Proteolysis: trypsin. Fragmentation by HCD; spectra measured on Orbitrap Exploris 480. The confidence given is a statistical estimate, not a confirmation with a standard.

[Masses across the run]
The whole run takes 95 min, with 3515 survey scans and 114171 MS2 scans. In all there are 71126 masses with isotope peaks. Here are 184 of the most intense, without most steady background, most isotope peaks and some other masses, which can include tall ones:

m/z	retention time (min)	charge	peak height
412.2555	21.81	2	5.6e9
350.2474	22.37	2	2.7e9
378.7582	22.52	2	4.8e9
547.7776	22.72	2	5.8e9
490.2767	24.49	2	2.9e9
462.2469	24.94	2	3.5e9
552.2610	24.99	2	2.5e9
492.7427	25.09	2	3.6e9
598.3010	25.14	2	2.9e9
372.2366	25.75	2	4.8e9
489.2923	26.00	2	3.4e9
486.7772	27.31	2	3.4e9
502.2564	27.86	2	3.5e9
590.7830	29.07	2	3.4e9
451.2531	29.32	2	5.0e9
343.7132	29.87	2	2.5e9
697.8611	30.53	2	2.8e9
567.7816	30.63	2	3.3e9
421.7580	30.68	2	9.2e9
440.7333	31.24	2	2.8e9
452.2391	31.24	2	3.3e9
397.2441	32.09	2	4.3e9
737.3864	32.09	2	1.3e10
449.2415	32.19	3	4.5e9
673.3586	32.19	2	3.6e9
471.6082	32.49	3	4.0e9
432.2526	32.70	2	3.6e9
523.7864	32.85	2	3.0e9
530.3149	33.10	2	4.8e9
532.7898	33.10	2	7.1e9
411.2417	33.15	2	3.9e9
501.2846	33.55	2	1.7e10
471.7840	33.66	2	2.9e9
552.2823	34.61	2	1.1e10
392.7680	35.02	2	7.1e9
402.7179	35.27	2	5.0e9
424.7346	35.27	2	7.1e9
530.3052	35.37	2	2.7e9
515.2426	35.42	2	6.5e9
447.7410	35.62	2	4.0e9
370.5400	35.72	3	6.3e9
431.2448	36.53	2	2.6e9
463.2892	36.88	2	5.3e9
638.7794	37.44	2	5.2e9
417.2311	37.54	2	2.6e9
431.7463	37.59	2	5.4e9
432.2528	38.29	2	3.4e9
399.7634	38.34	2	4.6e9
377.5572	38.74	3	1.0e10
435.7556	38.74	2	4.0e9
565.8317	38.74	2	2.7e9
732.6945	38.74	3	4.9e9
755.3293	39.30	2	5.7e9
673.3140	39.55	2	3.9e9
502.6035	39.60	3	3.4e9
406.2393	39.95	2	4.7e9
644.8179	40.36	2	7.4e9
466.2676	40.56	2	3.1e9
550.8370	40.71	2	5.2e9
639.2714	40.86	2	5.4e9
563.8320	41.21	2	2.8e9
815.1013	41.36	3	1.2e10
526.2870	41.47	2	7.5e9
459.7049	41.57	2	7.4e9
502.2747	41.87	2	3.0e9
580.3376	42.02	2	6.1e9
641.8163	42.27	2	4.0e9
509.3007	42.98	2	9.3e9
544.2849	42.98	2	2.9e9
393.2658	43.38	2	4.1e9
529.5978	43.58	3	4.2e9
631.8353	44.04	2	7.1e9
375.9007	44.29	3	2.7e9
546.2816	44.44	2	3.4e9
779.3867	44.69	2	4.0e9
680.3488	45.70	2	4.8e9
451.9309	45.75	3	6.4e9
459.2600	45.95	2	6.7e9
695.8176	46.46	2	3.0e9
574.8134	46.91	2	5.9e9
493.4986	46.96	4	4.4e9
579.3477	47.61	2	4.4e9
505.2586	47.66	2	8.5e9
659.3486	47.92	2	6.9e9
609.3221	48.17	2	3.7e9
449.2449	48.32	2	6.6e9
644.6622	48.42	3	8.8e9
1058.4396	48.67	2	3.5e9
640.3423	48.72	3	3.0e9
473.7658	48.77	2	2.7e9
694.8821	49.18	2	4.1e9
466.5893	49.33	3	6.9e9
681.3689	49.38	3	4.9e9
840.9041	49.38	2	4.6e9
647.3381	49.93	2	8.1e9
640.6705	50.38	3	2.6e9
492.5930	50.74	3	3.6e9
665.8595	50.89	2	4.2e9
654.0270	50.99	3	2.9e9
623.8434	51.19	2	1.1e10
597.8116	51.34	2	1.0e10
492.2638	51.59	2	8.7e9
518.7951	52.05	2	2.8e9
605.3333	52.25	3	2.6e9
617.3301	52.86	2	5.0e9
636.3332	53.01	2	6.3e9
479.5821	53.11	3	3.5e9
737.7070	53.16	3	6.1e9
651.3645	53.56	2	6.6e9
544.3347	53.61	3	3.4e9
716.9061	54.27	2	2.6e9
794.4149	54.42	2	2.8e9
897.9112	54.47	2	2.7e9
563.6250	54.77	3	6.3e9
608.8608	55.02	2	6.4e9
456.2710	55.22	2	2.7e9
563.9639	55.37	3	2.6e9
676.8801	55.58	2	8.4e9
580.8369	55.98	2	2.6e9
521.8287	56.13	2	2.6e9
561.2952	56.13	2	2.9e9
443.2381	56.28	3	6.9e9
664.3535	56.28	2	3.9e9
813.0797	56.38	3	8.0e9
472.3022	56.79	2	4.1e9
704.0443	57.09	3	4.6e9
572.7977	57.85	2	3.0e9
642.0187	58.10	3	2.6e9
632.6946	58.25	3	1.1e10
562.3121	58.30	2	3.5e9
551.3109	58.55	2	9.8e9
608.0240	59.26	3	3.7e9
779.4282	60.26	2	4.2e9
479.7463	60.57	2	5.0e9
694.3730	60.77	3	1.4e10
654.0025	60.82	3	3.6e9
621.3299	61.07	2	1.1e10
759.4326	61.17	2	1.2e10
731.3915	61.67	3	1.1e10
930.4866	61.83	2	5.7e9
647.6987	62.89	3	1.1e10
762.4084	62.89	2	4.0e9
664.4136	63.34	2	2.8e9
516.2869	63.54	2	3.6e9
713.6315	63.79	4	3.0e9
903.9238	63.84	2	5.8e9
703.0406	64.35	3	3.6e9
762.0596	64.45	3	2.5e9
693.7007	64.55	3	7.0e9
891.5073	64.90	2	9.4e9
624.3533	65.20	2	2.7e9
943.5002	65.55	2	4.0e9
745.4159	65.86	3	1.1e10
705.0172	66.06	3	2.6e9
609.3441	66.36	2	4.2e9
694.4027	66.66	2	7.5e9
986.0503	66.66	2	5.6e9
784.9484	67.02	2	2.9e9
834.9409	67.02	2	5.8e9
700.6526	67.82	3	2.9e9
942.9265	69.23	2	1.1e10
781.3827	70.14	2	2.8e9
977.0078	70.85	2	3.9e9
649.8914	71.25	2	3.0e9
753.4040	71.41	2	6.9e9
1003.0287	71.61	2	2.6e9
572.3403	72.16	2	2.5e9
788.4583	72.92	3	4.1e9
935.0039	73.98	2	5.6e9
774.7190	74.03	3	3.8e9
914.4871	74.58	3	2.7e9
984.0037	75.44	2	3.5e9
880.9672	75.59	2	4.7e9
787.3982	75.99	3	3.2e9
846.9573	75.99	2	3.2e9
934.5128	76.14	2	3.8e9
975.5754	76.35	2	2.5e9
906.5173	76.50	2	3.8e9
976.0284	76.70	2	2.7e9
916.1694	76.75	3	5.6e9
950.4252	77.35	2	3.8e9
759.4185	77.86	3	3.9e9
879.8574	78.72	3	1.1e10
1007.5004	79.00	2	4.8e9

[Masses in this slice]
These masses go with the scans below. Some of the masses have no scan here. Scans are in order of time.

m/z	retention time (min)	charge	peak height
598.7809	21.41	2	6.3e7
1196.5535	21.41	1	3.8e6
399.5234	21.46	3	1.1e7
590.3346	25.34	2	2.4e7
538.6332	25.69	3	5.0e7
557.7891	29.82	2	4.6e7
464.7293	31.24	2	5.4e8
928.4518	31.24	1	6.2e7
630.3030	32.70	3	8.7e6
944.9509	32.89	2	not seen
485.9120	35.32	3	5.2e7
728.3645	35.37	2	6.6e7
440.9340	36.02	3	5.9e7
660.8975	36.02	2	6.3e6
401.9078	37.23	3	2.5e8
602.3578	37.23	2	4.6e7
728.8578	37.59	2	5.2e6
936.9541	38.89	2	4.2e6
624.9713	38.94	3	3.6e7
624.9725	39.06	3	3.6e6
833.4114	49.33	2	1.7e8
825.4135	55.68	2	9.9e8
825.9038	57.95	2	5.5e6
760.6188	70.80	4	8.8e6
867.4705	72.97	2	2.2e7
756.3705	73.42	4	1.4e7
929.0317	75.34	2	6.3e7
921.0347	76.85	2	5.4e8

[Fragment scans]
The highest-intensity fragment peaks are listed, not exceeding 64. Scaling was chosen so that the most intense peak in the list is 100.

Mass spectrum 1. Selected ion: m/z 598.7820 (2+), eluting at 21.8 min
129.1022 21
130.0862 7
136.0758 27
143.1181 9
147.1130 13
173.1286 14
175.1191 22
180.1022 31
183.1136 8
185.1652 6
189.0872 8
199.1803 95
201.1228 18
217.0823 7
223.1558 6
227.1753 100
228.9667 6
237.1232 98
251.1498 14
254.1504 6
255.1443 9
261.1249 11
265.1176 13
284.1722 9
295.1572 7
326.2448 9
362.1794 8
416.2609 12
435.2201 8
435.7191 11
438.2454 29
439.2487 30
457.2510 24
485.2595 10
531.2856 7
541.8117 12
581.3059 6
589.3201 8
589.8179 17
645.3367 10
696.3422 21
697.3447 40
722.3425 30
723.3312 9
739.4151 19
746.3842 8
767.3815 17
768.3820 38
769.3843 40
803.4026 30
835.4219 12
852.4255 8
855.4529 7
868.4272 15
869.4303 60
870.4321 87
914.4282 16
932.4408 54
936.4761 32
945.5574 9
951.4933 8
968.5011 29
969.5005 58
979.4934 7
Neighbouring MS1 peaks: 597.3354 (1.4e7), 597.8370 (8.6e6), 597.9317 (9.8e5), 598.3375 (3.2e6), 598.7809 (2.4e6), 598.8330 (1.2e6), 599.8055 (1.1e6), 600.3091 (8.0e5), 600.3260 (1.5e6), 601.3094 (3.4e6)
Peak identities: a2 237.1232, y8 932.4408, y7 803.4026, imm. Y 136.0758, y1 175.1191, y8-H2O 914.4282, b2 265.1176, y3 416.2609, y5 645.3367, y6 746.3842, y4 531.2856
Sequences that fit: {"TYEGTNDIQR": "high"}

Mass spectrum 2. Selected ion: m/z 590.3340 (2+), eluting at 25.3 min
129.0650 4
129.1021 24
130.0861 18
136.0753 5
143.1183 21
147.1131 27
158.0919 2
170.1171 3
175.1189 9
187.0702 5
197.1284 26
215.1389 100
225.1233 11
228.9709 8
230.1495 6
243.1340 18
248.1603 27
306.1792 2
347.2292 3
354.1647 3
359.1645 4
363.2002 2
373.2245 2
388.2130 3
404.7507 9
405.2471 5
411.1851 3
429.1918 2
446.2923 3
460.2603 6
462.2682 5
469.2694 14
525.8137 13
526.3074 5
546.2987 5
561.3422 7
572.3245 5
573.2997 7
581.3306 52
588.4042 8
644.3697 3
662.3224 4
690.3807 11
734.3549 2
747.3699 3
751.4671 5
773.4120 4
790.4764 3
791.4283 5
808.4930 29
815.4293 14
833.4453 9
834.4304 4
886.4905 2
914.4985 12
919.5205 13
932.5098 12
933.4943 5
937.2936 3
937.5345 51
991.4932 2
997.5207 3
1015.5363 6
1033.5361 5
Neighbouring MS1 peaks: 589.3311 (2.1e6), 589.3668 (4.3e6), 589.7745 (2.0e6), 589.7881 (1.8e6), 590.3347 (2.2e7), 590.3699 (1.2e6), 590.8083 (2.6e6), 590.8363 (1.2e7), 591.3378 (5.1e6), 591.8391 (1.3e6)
Peak identities: a2 215.1389, precursor-H2O^2 581.3306, y8 937.5345, y7 808.4930, y2 248.1603, y1 147.1131, y1-H2O 129.1021, b2 243.1340, y1-NH3 130.0861, b7-H2O 815.4293, y8^2 469.2694, y9^2 525.8137, y8-H2O 919.5205, b8 932.5098, b8-H2O 914.4985, b2-H2O 225.1233, b7 833.4453, y7^2 404.7507, y5 588.4042, y8-H2O^2 460.2603, y2-H2O 230.1495, b9-H2O 1015.5363, y6 751.4671, int. GYK[+14.0157]V 462.2682, int. EG 187.0702, int. YK[+14.0157]V 405.2471, imm. Y 136.0753, b3-H2O 354.1647, y3 347.2292, y4 446.2923, y7-H2O 790.4764, b4-H2O 411.1851, b4 429.1918, int. YK[+14.0157] 306.1792, int. GYK[+14.0157] 363.2002
Sequences that fit: {"EIEGYK[+14.0157]VVTK": "fairly high"}

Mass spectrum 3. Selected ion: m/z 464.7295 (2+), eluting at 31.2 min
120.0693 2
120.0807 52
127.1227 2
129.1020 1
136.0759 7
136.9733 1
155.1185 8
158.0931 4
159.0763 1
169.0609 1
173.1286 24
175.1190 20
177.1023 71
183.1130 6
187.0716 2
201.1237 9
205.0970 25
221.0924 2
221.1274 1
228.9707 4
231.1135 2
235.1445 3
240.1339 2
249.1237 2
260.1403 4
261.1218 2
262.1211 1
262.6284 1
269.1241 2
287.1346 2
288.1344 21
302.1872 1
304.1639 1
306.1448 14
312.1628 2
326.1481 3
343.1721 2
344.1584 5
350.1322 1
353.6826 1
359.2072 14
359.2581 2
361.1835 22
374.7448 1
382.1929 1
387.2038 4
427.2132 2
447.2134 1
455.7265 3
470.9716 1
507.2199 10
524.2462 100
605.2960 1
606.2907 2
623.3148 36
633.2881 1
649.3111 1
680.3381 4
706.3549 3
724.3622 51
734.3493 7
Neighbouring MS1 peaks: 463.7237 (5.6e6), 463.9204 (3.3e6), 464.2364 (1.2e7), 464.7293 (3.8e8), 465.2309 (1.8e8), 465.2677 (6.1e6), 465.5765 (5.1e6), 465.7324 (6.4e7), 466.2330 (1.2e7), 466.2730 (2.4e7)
Peak identities: y4 524.2462, a2 177.1023, imm. F 120.0807, y6 724.3622, y5 623.3148, b2 205.0970, int. TV-CO 173.1286, y3 361.1835, b3-H2O 288.1344, y1 175.1190, b3 306.1448, y4-NH3 507.2199, int. TV 201.1237, imm. Y 136.0759, int. TV-H2O 183.1130, y3-NH3 344.1584, b4-H2O 387.2038, y1-NH3 158.0931, y6-H2O 706.3549, precursor-H2O^2 455.7265, y2-NH3 287.1346, int. GE 187.0716, int. FT-H2O 231.1135, y7-H2O^2 427.2132, int. FT 249.1237, y5-NH3 606.2907, int. YG 221.0924, y5^2 312.1628, y3-H2O 343.1721, y4^2 262.6284, int. GE-H2O 169.0609, y2 304.1639, int. GE-CO 159.0763, int. YGE 350.1322, y6-H2O^2 353.6826, int. FT-CO 221.1274
Sequences that fit: {"GFTVYGER": "high"}

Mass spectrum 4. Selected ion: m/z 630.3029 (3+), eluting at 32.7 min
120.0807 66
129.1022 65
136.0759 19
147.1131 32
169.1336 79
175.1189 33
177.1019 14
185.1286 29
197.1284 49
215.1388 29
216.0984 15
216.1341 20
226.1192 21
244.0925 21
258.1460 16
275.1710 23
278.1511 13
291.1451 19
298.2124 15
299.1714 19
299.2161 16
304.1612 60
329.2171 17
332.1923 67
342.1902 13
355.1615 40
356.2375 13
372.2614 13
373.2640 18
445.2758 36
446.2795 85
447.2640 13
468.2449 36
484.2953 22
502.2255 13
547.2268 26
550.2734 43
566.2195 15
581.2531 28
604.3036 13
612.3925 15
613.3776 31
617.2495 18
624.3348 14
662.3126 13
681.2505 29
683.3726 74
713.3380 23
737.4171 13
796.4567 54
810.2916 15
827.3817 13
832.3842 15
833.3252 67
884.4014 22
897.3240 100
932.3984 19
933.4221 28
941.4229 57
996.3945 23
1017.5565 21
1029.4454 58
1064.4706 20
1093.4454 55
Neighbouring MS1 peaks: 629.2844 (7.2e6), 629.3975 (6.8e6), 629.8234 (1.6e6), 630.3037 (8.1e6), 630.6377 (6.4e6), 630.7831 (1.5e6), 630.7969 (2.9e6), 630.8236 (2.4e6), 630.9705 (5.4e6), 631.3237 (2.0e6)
Peak identities: y7 897.3240, b6 683.3726, y7-CH4SO 833.3252, y2 304.1612, y9-CH4SO 1029.4454, y9 1093.4454, b7 796.4567, int. PQE 355.1615, int. LPQE 468.2449, y1 175.1189, y5 681.2505, y9^2 547.2268, y8 996.3945, b2 216.1341, y8-CH4SO 932.3984, y5-CH4SO 617.2495, b3 329.2171, y6 810.2916, y4 566.2195, y4-CH4SO 502.2255, b6^2 342.1902
Sequences that fit: {"SKLPQEIPVSEDM[+15.9949]DER": "high"}

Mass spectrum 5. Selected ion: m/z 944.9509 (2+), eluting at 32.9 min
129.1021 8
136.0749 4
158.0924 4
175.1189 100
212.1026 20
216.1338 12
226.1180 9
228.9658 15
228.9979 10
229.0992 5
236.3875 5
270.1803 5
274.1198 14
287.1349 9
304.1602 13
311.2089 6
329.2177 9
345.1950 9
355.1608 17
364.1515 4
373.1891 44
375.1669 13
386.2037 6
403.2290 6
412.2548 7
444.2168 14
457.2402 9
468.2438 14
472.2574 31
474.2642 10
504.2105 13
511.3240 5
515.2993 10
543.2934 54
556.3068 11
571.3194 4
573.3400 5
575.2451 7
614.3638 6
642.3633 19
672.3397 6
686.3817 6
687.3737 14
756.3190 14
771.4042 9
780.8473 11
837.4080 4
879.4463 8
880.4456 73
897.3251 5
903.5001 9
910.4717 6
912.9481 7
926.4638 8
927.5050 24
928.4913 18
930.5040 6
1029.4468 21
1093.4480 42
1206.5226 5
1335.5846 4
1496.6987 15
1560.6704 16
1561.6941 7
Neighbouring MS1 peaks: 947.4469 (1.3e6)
Same neutral mass as scan 4, at another charge and at about the same time. The peaks in common include that scan's b2, b3, y1, y2, y7 and y9.
Peak identities: y1 175.1189, y9 1093.4480, y9-CH4SO 1029.4468, int. PQE 355.1608, y13 1560.6704, int. LPQE 468.2438, y2 304.1602, b2 216.1338, y13^2 780.8473, y2-NH3 287.1349, b3 329.2177, precursor-CH4SO^2 912.9481, b3-H2O 311.2089, y7 897.3251, y10 1206.5226, y11 1335.5846, y1-NH3 158.0924
Sequences that fit: {"SKLPQEIPVSEDM[+15.9949]DER": "high"}

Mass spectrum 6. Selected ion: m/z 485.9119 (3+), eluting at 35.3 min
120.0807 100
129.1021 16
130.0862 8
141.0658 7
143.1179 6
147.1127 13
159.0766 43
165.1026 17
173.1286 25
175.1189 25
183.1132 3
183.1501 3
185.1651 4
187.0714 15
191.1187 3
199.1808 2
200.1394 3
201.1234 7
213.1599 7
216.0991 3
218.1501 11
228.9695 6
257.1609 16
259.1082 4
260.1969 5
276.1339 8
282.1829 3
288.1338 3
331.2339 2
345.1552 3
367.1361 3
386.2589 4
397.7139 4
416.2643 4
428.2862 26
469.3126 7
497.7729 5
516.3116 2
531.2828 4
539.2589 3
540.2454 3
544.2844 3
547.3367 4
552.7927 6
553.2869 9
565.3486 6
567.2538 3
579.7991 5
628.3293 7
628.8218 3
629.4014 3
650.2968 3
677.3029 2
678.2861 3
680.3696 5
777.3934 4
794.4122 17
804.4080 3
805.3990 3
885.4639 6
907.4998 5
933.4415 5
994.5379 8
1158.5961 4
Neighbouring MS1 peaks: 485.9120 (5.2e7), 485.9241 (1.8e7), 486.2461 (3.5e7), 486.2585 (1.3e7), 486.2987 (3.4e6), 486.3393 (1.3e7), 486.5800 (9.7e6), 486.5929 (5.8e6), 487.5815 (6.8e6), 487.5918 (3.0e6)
Peak identities: imm. F 120.0807, a2 159.0766, y4 428.2862, y7 794.4122, y1-H2O 129.1021, b2 187.0714, y1 147.1127, y2 218.1501, y10-NH3^2 553.2869, y9 994.5379, int. FQ 276.1339, y1-NH3 130.0862, y2-NH3 201.1234, y5 565.3486, y10-H2O^2 552.7927, y8 907.4998, y6 680.3696, y9^2 497.7729, y7-NH3 777.3934, y7^2 397.7139, int. QS 216.0991, int. PLA 282.1829, y2-H2O 200.1394, int. NDH 367.1361, y3 331.2339
Sequences that fit: {"DAFQSINDHPLAK": "high"}

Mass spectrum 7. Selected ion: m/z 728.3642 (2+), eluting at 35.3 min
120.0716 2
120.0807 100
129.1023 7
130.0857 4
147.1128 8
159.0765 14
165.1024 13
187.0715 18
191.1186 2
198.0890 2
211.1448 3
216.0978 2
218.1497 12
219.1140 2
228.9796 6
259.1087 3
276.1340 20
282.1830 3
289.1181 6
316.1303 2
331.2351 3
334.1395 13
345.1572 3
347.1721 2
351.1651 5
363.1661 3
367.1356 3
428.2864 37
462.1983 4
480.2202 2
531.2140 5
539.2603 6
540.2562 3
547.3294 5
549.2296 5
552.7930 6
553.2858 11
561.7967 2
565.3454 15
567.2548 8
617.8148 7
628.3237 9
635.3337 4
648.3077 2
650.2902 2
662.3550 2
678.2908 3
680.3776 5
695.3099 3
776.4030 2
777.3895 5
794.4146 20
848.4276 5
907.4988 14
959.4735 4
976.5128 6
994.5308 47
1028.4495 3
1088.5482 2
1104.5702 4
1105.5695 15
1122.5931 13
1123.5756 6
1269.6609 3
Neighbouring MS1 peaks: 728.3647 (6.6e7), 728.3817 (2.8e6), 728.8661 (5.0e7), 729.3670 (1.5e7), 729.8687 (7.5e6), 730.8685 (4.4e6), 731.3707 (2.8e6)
Same neutral mass as scan 6, at another charge and at about the same time. Shared peaks include that scan's y2, y3, y4, y5, y6, y7, y8 and y9.
Peak identities: imm. F 120.0807, y9 994.5308, y4 428.2864, y7 794.4146, int. FQ 276.1340, b2 187.0715, y5 565.3454, y10-NH3 1105.5695, y8 907.4988, a2 159.0765, b3 334.1395, y10 1122.5931, y2 218.1497, y10-NH3^2 553.2858, y1 147.1128, y1-H2O 129.1023, y9-H2O 976.5128, y10-H2O^2 552.7930, y7-NH3 777.3895, y6 680.3776, b5 549.2296, b5-H2O 531.2140, y10-H2O 1104.5702, y11^2 635.3337, y1-NH3 130.0857, b4 462.1983, y3 331.2351, b9 1028.4495, int. FQS 363.1661, int. PLA 282.1830, y11 1269.6609, int. NDH 367.1356, int. FQS-H2O 345.1572, int. PL 211.1448, int. QS 216.0978, b3-H2O 316.1303, int. AF-CO 191.1186, y7-H2O 776.4030, int. QS-H2O 198.0890, int. AF 219.1140, y10^2 561.7967, int. AFQ 347.1721, int. INDH 480.2202
Sequences that fit: {"DAFQSINDHPLAK": "high"}

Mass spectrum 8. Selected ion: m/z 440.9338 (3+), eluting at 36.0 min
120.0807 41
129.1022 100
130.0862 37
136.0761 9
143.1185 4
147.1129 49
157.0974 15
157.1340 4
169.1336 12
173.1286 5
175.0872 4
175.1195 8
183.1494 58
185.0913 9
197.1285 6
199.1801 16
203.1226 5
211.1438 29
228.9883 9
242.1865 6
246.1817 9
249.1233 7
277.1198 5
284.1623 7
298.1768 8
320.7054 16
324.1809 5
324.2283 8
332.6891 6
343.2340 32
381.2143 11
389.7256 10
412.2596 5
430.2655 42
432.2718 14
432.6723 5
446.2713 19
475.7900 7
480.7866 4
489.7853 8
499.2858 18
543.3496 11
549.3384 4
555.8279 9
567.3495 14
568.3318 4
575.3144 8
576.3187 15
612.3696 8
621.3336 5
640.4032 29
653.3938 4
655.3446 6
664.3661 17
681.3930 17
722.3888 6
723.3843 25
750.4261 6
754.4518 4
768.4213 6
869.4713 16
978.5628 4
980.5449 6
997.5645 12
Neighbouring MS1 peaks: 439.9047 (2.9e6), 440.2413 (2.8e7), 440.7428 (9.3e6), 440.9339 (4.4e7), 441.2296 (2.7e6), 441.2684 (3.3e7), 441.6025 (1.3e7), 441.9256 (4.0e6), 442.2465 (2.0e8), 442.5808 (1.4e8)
Peak identities: y1-H2O 129.1022, a2 183.1494, y1 147.1129, y4 430.2655, y1-NH3 130.0862, y3 343.2340, y6 640.4032, b2 211.1438, b8^2 446.2713, y9^2 499.2858, b6-NH3 664.3661, b6 681.3930, y8 869.4713, y6^2 320.7054, int. SP-CO 157.0974, b5 567.3495, y9 997.5645, int. PV-CO 169.1336, b7-NH3^2 381.2143, y5 543.3496, b7^2 389.7256, y2 246.1817, int. SP 185.0913, y10^2 555.8279, y11^2 612.3696, int. PLS 298.1768, b9^2 489.7853, b3 324.2283, int. SPV 284.1623, b6-NH3^2 332.6891, int. PV 197.1285, y9-NH3 980.5449, int. IK 242.1865, y4-H2O 412.2596, b9 978.5628, a6 653.3938, b5-H2O 549.3384, y7 754.4518
Sequences that fit: {"PLIKDNPLSPVK": "high"}

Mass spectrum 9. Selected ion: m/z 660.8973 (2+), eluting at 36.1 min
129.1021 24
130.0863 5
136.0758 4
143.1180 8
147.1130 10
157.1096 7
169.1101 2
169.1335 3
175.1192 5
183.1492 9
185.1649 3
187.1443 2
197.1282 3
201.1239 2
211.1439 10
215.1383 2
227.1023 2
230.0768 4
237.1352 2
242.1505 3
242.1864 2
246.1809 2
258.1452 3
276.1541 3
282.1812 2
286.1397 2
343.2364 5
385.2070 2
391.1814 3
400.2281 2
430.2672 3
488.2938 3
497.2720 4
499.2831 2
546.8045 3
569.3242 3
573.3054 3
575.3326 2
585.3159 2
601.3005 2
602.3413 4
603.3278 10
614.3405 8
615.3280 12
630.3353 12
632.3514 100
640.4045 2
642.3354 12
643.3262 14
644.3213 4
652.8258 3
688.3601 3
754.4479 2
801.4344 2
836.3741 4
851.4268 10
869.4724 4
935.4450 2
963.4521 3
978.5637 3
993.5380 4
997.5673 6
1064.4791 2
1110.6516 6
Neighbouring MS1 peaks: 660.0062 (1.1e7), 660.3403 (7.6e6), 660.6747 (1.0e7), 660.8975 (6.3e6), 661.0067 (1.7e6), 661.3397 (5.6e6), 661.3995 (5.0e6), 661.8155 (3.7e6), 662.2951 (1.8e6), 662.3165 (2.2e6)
The same neutral mass as scan 8, in a different charge state and at about the same time. Recurring here: scan 8's y2, y3, y4, y6, y7, y8, y9 and y9^2.
Peak identities: y1-H2O 129.1021, b2 211.1439, y1 147.1130, a2 183.1492, y9 997.5673, y10 1110.6516, y1-NH3 130.0863, y3 343.2364, y8 869.4724, y4 430.2672, b9 978.5637, y6 640.4045, y7 754.4479, y9^2 499.2831, y2 246.1809
Sequences that fit: {"PLIKDNPLSPVK": "high"}

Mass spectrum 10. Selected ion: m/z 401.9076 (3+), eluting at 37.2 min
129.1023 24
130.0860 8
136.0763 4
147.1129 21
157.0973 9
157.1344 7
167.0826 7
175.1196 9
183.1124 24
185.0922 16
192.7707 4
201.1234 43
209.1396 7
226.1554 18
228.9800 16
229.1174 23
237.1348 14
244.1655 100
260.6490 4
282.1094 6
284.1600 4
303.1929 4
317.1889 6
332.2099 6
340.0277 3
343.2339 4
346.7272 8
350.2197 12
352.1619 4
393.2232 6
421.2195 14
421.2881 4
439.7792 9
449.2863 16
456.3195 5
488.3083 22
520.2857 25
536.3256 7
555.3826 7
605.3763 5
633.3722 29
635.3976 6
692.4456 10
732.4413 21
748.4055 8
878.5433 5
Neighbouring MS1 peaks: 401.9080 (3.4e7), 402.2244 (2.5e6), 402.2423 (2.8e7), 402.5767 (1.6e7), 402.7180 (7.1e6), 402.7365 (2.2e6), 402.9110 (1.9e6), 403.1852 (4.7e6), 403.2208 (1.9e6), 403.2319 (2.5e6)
Peak identities: y2 244.1655, a2 201.1234, int. PSVHVL 633.3722, int. PSVHV 520.2857, y1-H2O 129.1023, b2 229.1174, y9^2 488.3083, y1 147.1129, y2-H2O 226.1554, int. VHVL 449.2863, int. PS 185.0922, int. PSVH 421.2195, int. VH 237.1348, int. HVL 350.2197, y6 692.4456, y8^2 439.7792, int. PS-CO 157.0973, y1-NH3 130.0860, y6^2 346.7272, b7 748.4055, y5 555.3826, int. PS-H2O 167.0826, int. VH-CO 209.1396, y8 878.5433, y4 456.3195, int. PSV 284.1600, y3 343.2339
Sequences that fit: {"IDPSVHVLVPK": "high"}

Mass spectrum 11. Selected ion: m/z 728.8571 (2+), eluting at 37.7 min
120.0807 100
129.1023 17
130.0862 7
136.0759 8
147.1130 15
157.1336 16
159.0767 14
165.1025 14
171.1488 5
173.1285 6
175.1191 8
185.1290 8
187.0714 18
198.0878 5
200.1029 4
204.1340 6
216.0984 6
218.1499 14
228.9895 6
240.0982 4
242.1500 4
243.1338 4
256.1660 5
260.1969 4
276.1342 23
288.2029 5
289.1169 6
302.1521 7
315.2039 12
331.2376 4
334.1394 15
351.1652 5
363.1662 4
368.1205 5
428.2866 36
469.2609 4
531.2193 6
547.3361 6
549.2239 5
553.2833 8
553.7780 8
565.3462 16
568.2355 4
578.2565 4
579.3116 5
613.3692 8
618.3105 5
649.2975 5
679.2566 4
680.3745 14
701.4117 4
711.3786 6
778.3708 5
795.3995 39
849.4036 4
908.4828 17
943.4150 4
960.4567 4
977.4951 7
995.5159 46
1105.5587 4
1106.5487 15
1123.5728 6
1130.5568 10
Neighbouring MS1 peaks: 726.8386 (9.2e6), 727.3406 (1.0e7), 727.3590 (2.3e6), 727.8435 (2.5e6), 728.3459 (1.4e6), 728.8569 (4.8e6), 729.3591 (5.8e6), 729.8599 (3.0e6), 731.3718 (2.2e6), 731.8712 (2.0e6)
Relative to scan 6, this peptide measures about 0.99 Da heavier. Shared peaks include scan 6's b2, y1, y2, y3, y4, y5 and y6. Shifted by that mass: that scan's y7 to 795.3995, y8 to 908.4828, y9 to 995.5159.
Peak identities: imm. F 120.0807, y9 995.5159, y7 795.3995, y4 428.2866, int. FQ 276.1342, b2 187.0714, y1-H2O 129.1023, y8 908.4828, y5 565.3462, int. LA-CO 157.1336, b3 334.1394, y1 147.1130, y10-NH3 1106.5487, y2 218.1499, a2 159.0767, y6 680.3745, int. LA 185.1290, y10-NH3^2 553.7780, y10-H2O^2 553.2833, y1-NH3 130.0862, y10 1123.5728, int. QS 216.0984, b5-H2O 531.2193, y7-NH3 778.3708, int. N[+0.9840]DH 368.1205, int. QS-H2O 198.0878, int. FQS 363.1662, y3 331.2376, y10-H2O 1105.5587
Sequences that fit: {"DAFQSIN[+0.9840]DHPLAK": "high"}

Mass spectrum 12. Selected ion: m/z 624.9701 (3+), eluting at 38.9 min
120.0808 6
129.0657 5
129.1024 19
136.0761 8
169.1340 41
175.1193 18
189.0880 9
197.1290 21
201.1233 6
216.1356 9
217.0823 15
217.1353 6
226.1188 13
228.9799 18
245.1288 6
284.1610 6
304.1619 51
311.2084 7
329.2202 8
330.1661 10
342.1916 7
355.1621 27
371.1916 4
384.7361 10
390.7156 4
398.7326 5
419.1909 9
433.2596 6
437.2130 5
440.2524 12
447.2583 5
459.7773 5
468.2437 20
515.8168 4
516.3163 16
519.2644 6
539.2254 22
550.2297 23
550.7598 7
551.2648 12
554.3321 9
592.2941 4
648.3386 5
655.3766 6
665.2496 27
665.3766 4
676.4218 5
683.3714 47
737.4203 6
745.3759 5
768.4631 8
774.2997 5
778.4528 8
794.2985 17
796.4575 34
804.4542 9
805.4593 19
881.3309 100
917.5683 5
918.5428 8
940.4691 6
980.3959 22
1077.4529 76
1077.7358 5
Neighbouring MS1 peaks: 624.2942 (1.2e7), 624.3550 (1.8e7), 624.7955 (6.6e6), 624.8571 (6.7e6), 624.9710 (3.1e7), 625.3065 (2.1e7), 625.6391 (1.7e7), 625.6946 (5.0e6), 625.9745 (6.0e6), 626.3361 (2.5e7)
Relative to scan 4, this peptide measures about 16.00 Da lighter. Recurring here: that scan's b2, b3, b6, b6^2, b7, y1 and y2. Shifted by that mass: scan 4's y4 to 550.2297, y5 to 665.2496, y6 to 794.2985, y7 to 881.3309, y8 to 980.3959.
Peak identities: y7 881.3309, y9 1077.4529, y2 304.1619, b6 683.3714, int. PV-CO 169.1340, b7 796.4575, y5 665.2496, int. PQE 355.1621, y4 550.2297, y8 980.3959, y9^2 539.2254, int. PV 197.1290, int. LPQE 468.2437, y1 175.1193, y6 794.2985, int. SE 217.0823, int. PQ 226.1188, y3 419.1909, b5 554.3321, b2 216.1356, int. SE-CO 189.0880, b7-H2O 778.4528, b3 329.2202, a7 768.4631, b6^2 342.1916, b3-H2O 311.2084, int. PVS 284.1610, a6 655.3766, b8^2 447.2583, b7^2 398.7326, int. QEI 371.1916
Sequences that fit: {"SKLPQEIPVSEDMDER": "high"}

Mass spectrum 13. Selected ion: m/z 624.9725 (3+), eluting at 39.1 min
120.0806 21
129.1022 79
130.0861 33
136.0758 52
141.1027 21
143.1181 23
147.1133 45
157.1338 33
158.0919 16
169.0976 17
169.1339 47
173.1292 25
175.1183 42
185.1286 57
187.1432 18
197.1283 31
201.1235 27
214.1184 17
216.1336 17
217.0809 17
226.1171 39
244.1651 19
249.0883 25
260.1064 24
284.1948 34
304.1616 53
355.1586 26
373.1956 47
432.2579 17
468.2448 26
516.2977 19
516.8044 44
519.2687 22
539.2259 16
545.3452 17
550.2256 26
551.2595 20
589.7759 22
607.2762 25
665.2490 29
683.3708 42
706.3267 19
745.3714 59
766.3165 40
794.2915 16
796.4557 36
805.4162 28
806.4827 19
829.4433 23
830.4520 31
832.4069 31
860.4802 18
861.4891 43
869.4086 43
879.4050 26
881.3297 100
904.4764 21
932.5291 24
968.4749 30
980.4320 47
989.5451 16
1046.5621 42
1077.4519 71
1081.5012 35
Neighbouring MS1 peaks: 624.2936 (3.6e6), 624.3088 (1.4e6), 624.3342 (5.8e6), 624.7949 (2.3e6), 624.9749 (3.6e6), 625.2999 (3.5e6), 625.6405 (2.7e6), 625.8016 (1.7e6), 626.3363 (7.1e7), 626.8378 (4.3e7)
The same precursor as scan 12 and at about the same time. The peaks in common include scan 12's y1, y2, y4, y5, y6, y7, y9 and y9^2.
Peak identities: y7 881.3297, y9 1077.4519, y2 304.1616, b6 683.3708, y1 175.1183, b7 796.4557, y5 665.2490, y4 550.2256, int. PQE 355.1586, int. LPQE 468.2448, b2 216.1336, y1-NH3 158.0919, y9^2 539.2259, y6 794.2915
Sequences that fit: {"SKLPQEIPVSEDMDER": "high"}

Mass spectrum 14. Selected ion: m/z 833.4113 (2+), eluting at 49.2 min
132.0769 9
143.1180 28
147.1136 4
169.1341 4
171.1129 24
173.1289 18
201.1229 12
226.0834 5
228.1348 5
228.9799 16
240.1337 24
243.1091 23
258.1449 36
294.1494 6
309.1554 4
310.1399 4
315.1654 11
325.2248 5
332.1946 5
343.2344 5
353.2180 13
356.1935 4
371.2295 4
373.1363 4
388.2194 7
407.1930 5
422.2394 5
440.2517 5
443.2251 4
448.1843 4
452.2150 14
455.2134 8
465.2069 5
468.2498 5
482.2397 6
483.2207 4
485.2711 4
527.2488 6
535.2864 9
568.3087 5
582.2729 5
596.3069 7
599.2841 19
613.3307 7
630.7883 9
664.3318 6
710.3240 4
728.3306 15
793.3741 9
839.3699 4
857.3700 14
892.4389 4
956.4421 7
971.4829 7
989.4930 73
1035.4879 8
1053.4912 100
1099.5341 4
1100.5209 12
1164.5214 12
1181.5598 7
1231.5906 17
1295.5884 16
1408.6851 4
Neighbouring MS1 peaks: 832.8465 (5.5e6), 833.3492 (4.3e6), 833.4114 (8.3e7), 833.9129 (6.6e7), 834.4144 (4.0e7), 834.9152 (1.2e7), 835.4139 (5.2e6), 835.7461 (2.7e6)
Peak identities: y9 1053.4912, y9-CH4SO 989.4930, b3 258.1449, a2 143.1180, b2 171.1129, b3-H2O 240.1337, int. NQ 243.1091, y5 599.2841, int. IS-CO 173.1289, y11-CH4SO 1231.5906, y11 1295.5884, y6 728.3306, y7 857.3700, y4 452.2150, b4-H2O 353.2180, y10-NH3 1164.5214, int. IS 201.1229, int. SLN 315.1654, y7-CH4SO 793.3741, y5-CH4SO 535.2864, int. PVEE 455.2134, y9-H2O 1035.4879, b6 613.3307, y8 956.4421, y4-CH4SO 388.2194, y10 1181.5598, b6-NH3 596.3069, y6-CH4SO 664.3318, y9^2 527.2488, y2 294.1494, int. LN 228.1348, y10-H2O^2 582.2729, a4 343.2344, b5-NH3 468.2498, b5 485.2711, int. SLNQ 443.2251, y8-CH4SO 892.4389, y1 147.1136, y7-H2O 839.3699, b4 371.2295, y6-H2O 710.3240, y12 1408.6851, int. LNQ 356.1935
Sequences that fit: {"GISLNQPVEEFGTM[+15.9949]K": "high"}

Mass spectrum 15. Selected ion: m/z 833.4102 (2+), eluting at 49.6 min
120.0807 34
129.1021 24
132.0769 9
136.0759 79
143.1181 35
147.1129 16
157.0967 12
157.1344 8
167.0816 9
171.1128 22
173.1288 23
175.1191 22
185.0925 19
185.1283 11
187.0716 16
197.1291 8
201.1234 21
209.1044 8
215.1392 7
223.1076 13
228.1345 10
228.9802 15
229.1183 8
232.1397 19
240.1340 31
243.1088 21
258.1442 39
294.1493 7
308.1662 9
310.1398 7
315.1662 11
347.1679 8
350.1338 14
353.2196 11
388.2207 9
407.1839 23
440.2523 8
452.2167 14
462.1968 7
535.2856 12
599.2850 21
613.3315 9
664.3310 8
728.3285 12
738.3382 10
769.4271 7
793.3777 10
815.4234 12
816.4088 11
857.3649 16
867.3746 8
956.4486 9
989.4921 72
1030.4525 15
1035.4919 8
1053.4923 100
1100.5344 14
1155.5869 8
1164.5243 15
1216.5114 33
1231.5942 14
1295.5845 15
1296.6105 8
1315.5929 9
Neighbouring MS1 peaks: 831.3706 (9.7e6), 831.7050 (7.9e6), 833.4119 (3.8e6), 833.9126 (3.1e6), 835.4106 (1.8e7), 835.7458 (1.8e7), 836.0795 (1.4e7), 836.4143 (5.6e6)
Same precursor as scan 14 and at about the same time. Shared peaks include that scan's y2, y4, y5, y6, y7, y8, y9 and y11.
Peak identities: y9 1053.4923, y9-CH4SO 989.4921, b3 258.1442, a2 143.1181, imm. F 120.0807, b3-H2O 240.1340, y1-H2O 129.1021, b2 171.1128, y5 599.2850, y1 147.1129, y7 857.3649, y11 1295.5845, y10-NH3 1164.5243, y11-CH4SO 1231.5942, y4 452.2167, y6 728.3285, y5-CH4SO 535.2856, b4-H2O 353.2196, int. SLN 315.1662, y7-CH4SO 793.3777, b6 613.3315, y8 956.4486, y4-CH4SO 388.2207, y9-H2O 1035.4919, y6-CH4SO 664.3310, y2 294.1493
Sequences that fit: {"GISLNQPVEEFGTM[+15.9949]K": "high"}

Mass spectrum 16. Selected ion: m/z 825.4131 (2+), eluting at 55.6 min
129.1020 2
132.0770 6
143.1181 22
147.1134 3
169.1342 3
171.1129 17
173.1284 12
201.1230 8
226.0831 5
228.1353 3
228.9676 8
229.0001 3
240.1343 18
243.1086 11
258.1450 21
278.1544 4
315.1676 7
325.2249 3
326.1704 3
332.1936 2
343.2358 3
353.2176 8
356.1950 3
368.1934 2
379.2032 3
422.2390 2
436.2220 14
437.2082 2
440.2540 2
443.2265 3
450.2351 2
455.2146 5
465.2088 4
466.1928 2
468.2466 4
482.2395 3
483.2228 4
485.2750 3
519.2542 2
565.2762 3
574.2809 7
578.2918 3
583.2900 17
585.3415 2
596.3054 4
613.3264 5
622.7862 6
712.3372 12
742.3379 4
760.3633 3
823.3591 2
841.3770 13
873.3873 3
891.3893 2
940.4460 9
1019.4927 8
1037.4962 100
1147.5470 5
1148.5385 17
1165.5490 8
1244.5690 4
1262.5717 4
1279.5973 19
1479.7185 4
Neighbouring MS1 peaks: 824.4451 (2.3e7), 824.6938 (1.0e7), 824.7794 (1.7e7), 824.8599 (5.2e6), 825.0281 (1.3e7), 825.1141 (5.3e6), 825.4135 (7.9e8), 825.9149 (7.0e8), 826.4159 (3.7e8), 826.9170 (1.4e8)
Relative to scan 15, the neutral mass is about 15.99 Da lighter. Recurring here: scan 15's b2, b3, b6 and y1. Shifted by that mass: scan 15's y2 to 278.1544, y4 to 436.2220, y5 to 583.2900, y6 to 712.3372, y7 to 841.3770.
Peak identities: y9 1037.4962, a2 143.1181, b3 258.1450, y11 1279.5973, b3-H2O 240.1343, y5 583.2900, b2 171.1129, y10-NH3 1148.5385, y4 436.2220, y7 841.3770, y6 712.3372, int. IS-CO 173.1284, int. NQ 243.1086, y8 940.4460, int. IS 201.1230, y9-H2O 1019.4927, y10 1165.5490, b4-H2O 353.2176, int. SLN 315.1676, y10-H2O^2 574.2809, int. PVEE 455.2146, y10-H2O 1147.5470, b6 613.3264, y13 1479.7185, b6-NH3 596.3054, y11-NH3 1262.5717, y2 278.1544, b5-NH3 468.2466, y1 147.1134, b5 485.2750, int. LN 228.1353, int. LNQ 356.1950, int. PVE 326.1704, y5-H2O 565.2762, y3 379.2032, int. SLNQ 443.2265, y9^2 519.2542, y1-H2O 129.1020, y7-H2O 823.3591
Sequences that fit: {"GISLNQPVEEFGTMK": "high"}

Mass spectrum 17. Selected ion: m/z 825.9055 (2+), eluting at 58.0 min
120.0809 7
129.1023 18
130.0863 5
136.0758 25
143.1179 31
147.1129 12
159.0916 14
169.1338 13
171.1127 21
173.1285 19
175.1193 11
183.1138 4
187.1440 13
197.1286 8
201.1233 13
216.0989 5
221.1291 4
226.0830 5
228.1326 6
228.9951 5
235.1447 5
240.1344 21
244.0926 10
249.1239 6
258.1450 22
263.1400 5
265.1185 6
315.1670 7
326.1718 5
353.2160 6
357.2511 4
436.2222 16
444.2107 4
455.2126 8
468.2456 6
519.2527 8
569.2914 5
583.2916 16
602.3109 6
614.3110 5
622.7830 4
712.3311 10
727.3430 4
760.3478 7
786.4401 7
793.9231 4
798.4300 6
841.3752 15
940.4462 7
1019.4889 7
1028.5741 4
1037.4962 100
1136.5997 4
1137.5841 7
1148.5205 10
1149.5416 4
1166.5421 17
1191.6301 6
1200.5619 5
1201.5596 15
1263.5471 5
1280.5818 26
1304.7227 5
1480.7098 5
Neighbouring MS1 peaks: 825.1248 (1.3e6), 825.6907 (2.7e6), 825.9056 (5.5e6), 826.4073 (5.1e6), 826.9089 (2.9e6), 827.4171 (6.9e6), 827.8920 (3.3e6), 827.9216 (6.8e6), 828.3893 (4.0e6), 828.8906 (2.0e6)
Compared with scan 16, the neutral mass is about 0.98 Da heavier. The peaks in common include scan 16's y1, y4, y5, y6, y7, y8, y9 and y9^2. Moved by the same mass: that scan's b6 to 614.3110, y10 to 1166.5421, y11 to 1280.5818, y13 to 1480.7098.
Peak identities: y9 1037.4962, a2 143.1179, y11 1280.5818, b3 258.1450, b3-H2O 240.1344, b2 171.1127, int. IS-CO 173.1285, y1-H2O 129.1023, y10 1166.5421, y5 583.2916, y4 436.2222, y7 841.3752, int. IS 201.1233, int. PV-CO 169.1338, y1 147.1129, y6 712.3311, int. NQ[+0.9840] 244.0926, y10-H2O 1148.5205, int. Q[+0.9840]PVE 455.2126, y9^2 519.2527, int. PV 197.1286, imm. F 120.0809, y8 940.4462, int. SLN 315.1670, y9-H2O 1019.4889, b4-H2O 353.2160, int. LN 228.1326, b5-NH3 468.2456, int. NQ[+0.9840]-CO 216.0989, y1-NH3 130.0863, y11-NH3 1263.5471, b6 614.3110, y13 1480.7098, int. Q[+0.9840]PV 326.1718, int. SLNQ[+0.9840] 444.2107, int. IS-H2O 183.1138
Sequences that fit: {"GISLNQ[+0.9840]PVEEFGTMK": "fairly high"}

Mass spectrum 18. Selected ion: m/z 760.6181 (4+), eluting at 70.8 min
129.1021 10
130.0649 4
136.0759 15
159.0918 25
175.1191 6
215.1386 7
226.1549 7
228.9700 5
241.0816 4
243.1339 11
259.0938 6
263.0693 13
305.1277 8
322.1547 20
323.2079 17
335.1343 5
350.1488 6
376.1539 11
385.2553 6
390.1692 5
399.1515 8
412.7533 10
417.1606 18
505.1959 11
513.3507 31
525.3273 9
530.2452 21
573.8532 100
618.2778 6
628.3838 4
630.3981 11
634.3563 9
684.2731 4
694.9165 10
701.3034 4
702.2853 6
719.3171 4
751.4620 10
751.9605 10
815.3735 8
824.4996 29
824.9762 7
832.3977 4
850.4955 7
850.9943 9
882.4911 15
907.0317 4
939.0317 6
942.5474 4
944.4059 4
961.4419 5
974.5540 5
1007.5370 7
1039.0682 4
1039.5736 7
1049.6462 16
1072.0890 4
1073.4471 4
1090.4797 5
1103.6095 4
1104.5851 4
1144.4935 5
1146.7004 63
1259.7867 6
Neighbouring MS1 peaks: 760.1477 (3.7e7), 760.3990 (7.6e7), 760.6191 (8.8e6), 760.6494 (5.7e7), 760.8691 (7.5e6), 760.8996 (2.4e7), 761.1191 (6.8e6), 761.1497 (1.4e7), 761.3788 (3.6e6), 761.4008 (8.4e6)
Peak identities: -
Sequences that fit: unknown

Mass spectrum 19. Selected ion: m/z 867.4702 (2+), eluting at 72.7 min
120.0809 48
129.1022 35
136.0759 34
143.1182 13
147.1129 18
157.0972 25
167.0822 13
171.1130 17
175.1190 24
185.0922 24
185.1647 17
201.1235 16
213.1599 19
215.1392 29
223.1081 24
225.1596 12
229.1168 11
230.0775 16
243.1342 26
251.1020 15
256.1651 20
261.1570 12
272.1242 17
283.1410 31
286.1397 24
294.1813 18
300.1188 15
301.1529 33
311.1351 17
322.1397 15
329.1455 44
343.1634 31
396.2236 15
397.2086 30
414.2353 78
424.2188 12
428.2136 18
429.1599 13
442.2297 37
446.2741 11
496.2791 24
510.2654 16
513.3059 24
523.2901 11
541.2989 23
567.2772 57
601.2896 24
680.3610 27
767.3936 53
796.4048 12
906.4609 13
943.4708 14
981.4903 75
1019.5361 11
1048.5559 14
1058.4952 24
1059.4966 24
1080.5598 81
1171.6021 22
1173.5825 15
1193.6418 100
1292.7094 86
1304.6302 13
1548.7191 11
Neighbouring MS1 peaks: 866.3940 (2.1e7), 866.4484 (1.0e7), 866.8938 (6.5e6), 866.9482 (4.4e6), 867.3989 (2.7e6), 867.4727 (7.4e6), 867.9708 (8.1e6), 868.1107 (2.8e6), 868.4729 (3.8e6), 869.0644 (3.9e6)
Peak identities: y11 1193.6418, y12 1292.7094, y10 1080.5598, a5 414.2353, y9 981.4903, y5 567.2772, y7 767.3936, imm. F 120.0809, int. GDGV 329.1455, b5 442.2297, y1-H2O 129.1022, b4 343.1634, y6 680.3610, int. GV 157.0972, a6 513.3059, b3 286.1397, b6 541.2989, int. GVV 256.1651, int. VL 213.1599, y2 294.1813, y1 147.1129, b2 171.1130, int. VL-CO 185.1647, int. DGV 272.1242, int. GDG 230.0775, int. SI 201.1235, a2 143.1182, b5-H2O 424.2188, b6-H2O 523.2901
Sequences that fit: {"LGDGVVLVDVSIGSEFK": "high"}

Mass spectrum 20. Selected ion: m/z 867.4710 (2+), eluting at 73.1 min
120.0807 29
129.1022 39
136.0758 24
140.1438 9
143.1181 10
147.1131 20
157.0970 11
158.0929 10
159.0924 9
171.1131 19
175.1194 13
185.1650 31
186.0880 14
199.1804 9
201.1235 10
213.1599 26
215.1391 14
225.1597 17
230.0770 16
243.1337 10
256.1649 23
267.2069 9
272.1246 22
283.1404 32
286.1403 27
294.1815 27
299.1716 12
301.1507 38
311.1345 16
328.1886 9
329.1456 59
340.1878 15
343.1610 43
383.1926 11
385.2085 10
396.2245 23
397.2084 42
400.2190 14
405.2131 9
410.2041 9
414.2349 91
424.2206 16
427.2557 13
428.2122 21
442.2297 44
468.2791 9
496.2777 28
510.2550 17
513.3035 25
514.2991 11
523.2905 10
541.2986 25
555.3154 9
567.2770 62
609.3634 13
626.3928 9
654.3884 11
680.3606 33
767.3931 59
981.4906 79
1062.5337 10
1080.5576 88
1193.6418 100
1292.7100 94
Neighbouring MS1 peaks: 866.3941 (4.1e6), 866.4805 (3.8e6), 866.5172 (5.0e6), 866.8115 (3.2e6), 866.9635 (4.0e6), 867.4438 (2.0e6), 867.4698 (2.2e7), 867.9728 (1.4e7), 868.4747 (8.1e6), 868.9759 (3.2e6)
Same precursor as scan 19 and at about the same time. Recurring here: that scan's y2, y5, y6, y7, y9, y10, y11 and y12.
Peak identities: y11 1193.6418, y12 1292.7100, a5 414.2349, y10 1080.5576, y9 981.4906, y5 567.2770, y7 767.3931, int. GDGV 329.1456, b5 442.2297, b4 343.1610, y1-H2O 129.1022, y6 680.3606, int. VL-CO 185.1650, imm. F 120.0807, b3 286.1403, y2 294.1815, int. VL 213.1599, b6 541.2986, a6 513.3035, int. GVV 256.1649, int. DGV 272.1246, y1 147.1131, b2 171.1131, y4 510.2550, int. GDG 230.0770, b5-H2O 424.2206, int. VLVD 427.2557, b7 654.3884, int. GV 157.0970, int. SI 201.1235, a2 143.1181, b6-H2O 523.2905, int. LVD 328.1886, y3-H2O 405.2131
Sequences that fit: {"LGDGVVLVDVSIGSEFK": "high"}

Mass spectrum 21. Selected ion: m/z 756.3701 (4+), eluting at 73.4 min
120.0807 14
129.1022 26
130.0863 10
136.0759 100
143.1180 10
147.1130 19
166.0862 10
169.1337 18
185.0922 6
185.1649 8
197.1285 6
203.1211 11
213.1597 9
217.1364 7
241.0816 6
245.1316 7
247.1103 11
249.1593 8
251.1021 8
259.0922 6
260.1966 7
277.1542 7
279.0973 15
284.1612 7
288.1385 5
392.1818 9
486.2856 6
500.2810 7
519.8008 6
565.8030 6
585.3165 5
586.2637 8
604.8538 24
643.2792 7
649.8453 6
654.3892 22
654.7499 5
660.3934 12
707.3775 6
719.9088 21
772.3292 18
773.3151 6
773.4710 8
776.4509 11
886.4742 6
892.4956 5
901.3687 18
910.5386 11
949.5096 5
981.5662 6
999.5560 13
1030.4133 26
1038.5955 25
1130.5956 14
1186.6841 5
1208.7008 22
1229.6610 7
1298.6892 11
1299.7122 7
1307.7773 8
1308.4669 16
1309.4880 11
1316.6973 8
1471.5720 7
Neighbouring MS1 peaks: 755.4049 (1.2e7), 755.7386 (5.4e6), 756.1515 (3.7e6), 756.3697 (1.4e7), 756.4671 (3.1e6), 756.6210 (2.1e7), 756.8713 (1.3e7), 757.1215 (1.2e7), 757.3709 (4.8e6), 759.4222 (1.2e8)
Peak identities: imm. Y 136.0759, b10 1030.4133, y1-H2O 129.1022, y10 1038.5955, y12^2 604.8538, y12 1208.7008, y13^2 654.3892, y14^2 719.9088, y1 147.1130, b9 901.3687, b8 772.3292, int. YD 279.0973, y6 660.3934, y8 910.5386, y15^2 776.4509, y1-NH3 130.0863, int. DYL 392.1818, int. YD-CO 251.1021, y7 773.4710, y13 1307.7773, int. YL-CO 249.1593, b6 586.2637, int. LM-CO 217.1364, b7 643.2792, int. LM 245.1316, y2 260.1966, int. YL 277.1542, b13 1471.5720, y9 981.5662, y10^2 519.8008, int. EE 259.0922, int. EE-H2O 241.0816, int. MVG 288.1385, b12^2 654.7499
Sequences that fit: {"KPDGGMGEEEYDYLMVGIGAHLGTELIK": "high"}

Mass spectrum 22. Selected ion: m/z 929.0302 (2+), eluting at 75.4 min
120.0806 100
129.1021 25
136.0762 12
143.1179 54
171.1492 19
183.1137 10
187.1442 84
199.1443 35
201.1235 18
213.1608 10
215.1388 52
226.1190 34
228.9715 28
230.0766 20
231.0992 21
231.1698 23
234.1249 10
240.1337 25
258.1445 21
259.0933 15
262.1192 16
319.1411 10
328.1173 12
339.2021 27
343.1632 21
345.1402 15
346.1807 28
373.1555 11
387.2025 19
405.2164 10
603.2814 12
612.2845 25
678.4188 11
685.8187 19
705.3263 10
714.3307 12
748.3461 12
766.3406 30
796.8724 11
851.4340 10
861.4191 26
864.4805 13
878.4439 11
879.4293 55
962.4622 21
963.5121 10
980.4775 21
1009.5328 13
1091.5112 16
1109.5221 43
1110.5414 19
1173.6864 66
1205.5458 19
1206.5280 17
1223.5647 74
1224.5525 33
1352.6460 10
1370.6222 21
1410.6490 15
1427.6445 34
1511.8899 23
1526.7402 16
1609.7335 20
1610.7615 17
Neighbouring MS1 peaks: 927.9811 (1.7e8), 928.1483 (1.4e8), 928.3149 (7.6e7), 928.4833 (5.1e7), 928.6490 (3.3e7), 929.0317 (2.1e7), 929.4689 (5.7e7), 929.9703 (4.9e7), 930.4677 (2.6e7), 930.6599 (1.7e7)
Peak identities: imm. F 120.0806, y11 1173.6864, b2 199.1443, b3 346.1807, y1-H2O 129.1021, y14 1511.8899, a2 171.1492, y8 864.4805, y6 678.4188
Sequences that fit: {"VVM[+15.9949]PQLPIVADTGLFLK": "fairly high"}

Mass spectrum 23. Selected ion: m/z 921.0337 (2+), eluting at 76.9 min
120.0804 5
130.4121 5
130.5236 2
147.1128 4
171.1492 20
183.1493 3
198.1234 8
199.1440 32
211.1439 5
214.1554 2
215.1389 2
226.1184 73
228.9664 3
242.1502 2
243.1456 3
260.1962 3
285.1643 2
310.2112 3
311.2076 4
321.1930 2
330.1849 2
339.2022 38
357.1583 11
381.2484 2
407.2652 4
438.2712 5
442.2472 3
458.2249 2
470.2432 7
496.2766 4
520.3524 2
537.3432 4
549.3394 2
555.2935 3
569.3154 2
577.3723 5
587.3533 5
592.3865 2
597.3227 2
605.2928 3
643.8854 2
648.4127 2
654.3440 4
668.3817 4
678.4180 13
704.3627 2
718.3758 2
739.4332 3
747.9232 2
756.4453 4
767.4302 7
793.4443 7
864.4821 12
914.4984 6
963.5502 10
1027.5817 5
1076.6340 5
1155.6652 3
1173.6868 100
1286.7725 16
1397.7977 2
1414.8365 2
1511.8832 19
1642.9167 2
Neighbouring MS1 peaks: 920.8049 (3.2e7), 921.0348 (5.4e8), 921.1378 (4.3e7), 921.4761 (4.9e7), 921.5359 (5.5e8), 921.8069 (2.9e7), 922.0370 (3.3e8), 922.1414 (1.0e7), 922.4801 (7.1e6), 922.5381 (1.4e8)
Compared with scan 22, the neutral mass is about 15.99 Da lighter. The peaks in common include scan 22's b2, y6, y8, y11 and y14. Moved by the same mass: that scan's b3 to 330.1849.
Peak identities: y11 1173.6868, int. PQ 226.1184, int. PQL 339.2022, b2 199.1440, a2 171.1492, y14 1511.8832, y12 1286.7725, y6 678.4180, y8 864.4821, int. MPQ 357.1583, y9 963.5502, int. PQ-CO 198.1234, y7 793.4443, int. MPQL 470.2432, int. LP 211.1439, y10 1076.6340, y5 577.3723, imm. F 120.0804, y11^2 587.3533, y1 147.1128, int. PIVAD 496.2766, b6 668.3817, y3 407.2652, y14^2 756.4453, int. PIV 310.2112, int. LP-CO 183.1493, b5 555.2935, y2 260.1962, y13 1414.8365, y13-NH3 1397.7977, b3 330.1849, y12^2 643.8854, y4 520.3524, int. PQLPI 549.3394, int. QL 242.1502, y15 1642.9167, int. PIVADT 597.3227, int. PIVA 381.2484, int. QL-CO 214.1554
Sequences that fit: {"VVMPQLPIVADTGLFLK": "high"}

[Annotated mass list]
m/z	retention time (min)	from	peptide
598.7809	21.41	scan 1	TYEGTNDIQR
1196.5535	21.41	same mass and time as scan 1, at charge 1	TYEGTNDIQR
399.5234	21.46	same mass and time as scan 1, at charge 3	TYEGTNDIQR
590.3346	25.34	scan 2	EIEGYK[+14.0157]VVTK
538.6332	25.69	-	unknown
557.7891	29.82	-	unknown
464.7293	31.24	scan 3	GFTVYGER
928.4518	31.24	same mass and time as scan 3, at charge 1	GFTVYGER
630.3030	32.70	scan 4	SKLPQEIPVSEDM[+15.9949]DER
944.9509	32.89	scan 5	SKLPQEIPVSEDM[+15.9949]DER
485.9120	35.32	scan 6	DAFQSINDHPLAK
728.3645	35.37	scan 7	DAFQSINDHPLAK
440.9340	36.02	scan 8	PLIKDNPLSPVK
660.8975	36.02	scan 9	PLIKDNPLSPVK
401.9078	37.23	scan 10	IDPSVHVLVPK
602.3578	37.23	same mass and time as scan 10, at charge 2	IDPSVHVLVPK
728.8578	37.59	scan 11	DAFQSIN[+0.9840]DHPLAK
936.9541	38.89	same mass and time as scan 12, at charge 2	SKLPQEIPVSEDMDER
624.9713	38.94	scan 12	SKLPQEIPVSEDMDER
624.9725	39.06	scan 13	SKLPQEIPVSEDMDER
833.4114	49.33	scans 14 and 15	GISLNQPVEEFGTM[+15.9949]K
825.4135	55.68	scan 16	GISLNQPVEEFGTMK
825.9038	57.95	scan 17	GISLNQ[+0.9840]PVEEFGTMK
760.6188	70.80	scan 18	unknown
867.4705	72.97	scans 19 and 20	LGDGVVLVDVSIGSEFK
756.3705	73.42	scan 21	KPDGGMGEEEYDYLMVGIGAHLGTELIK
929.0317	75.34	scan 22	VVM[+15.9949]PQLPIVADTGLFLK
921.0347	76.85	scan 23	VVMPQLPIVADTGLFLK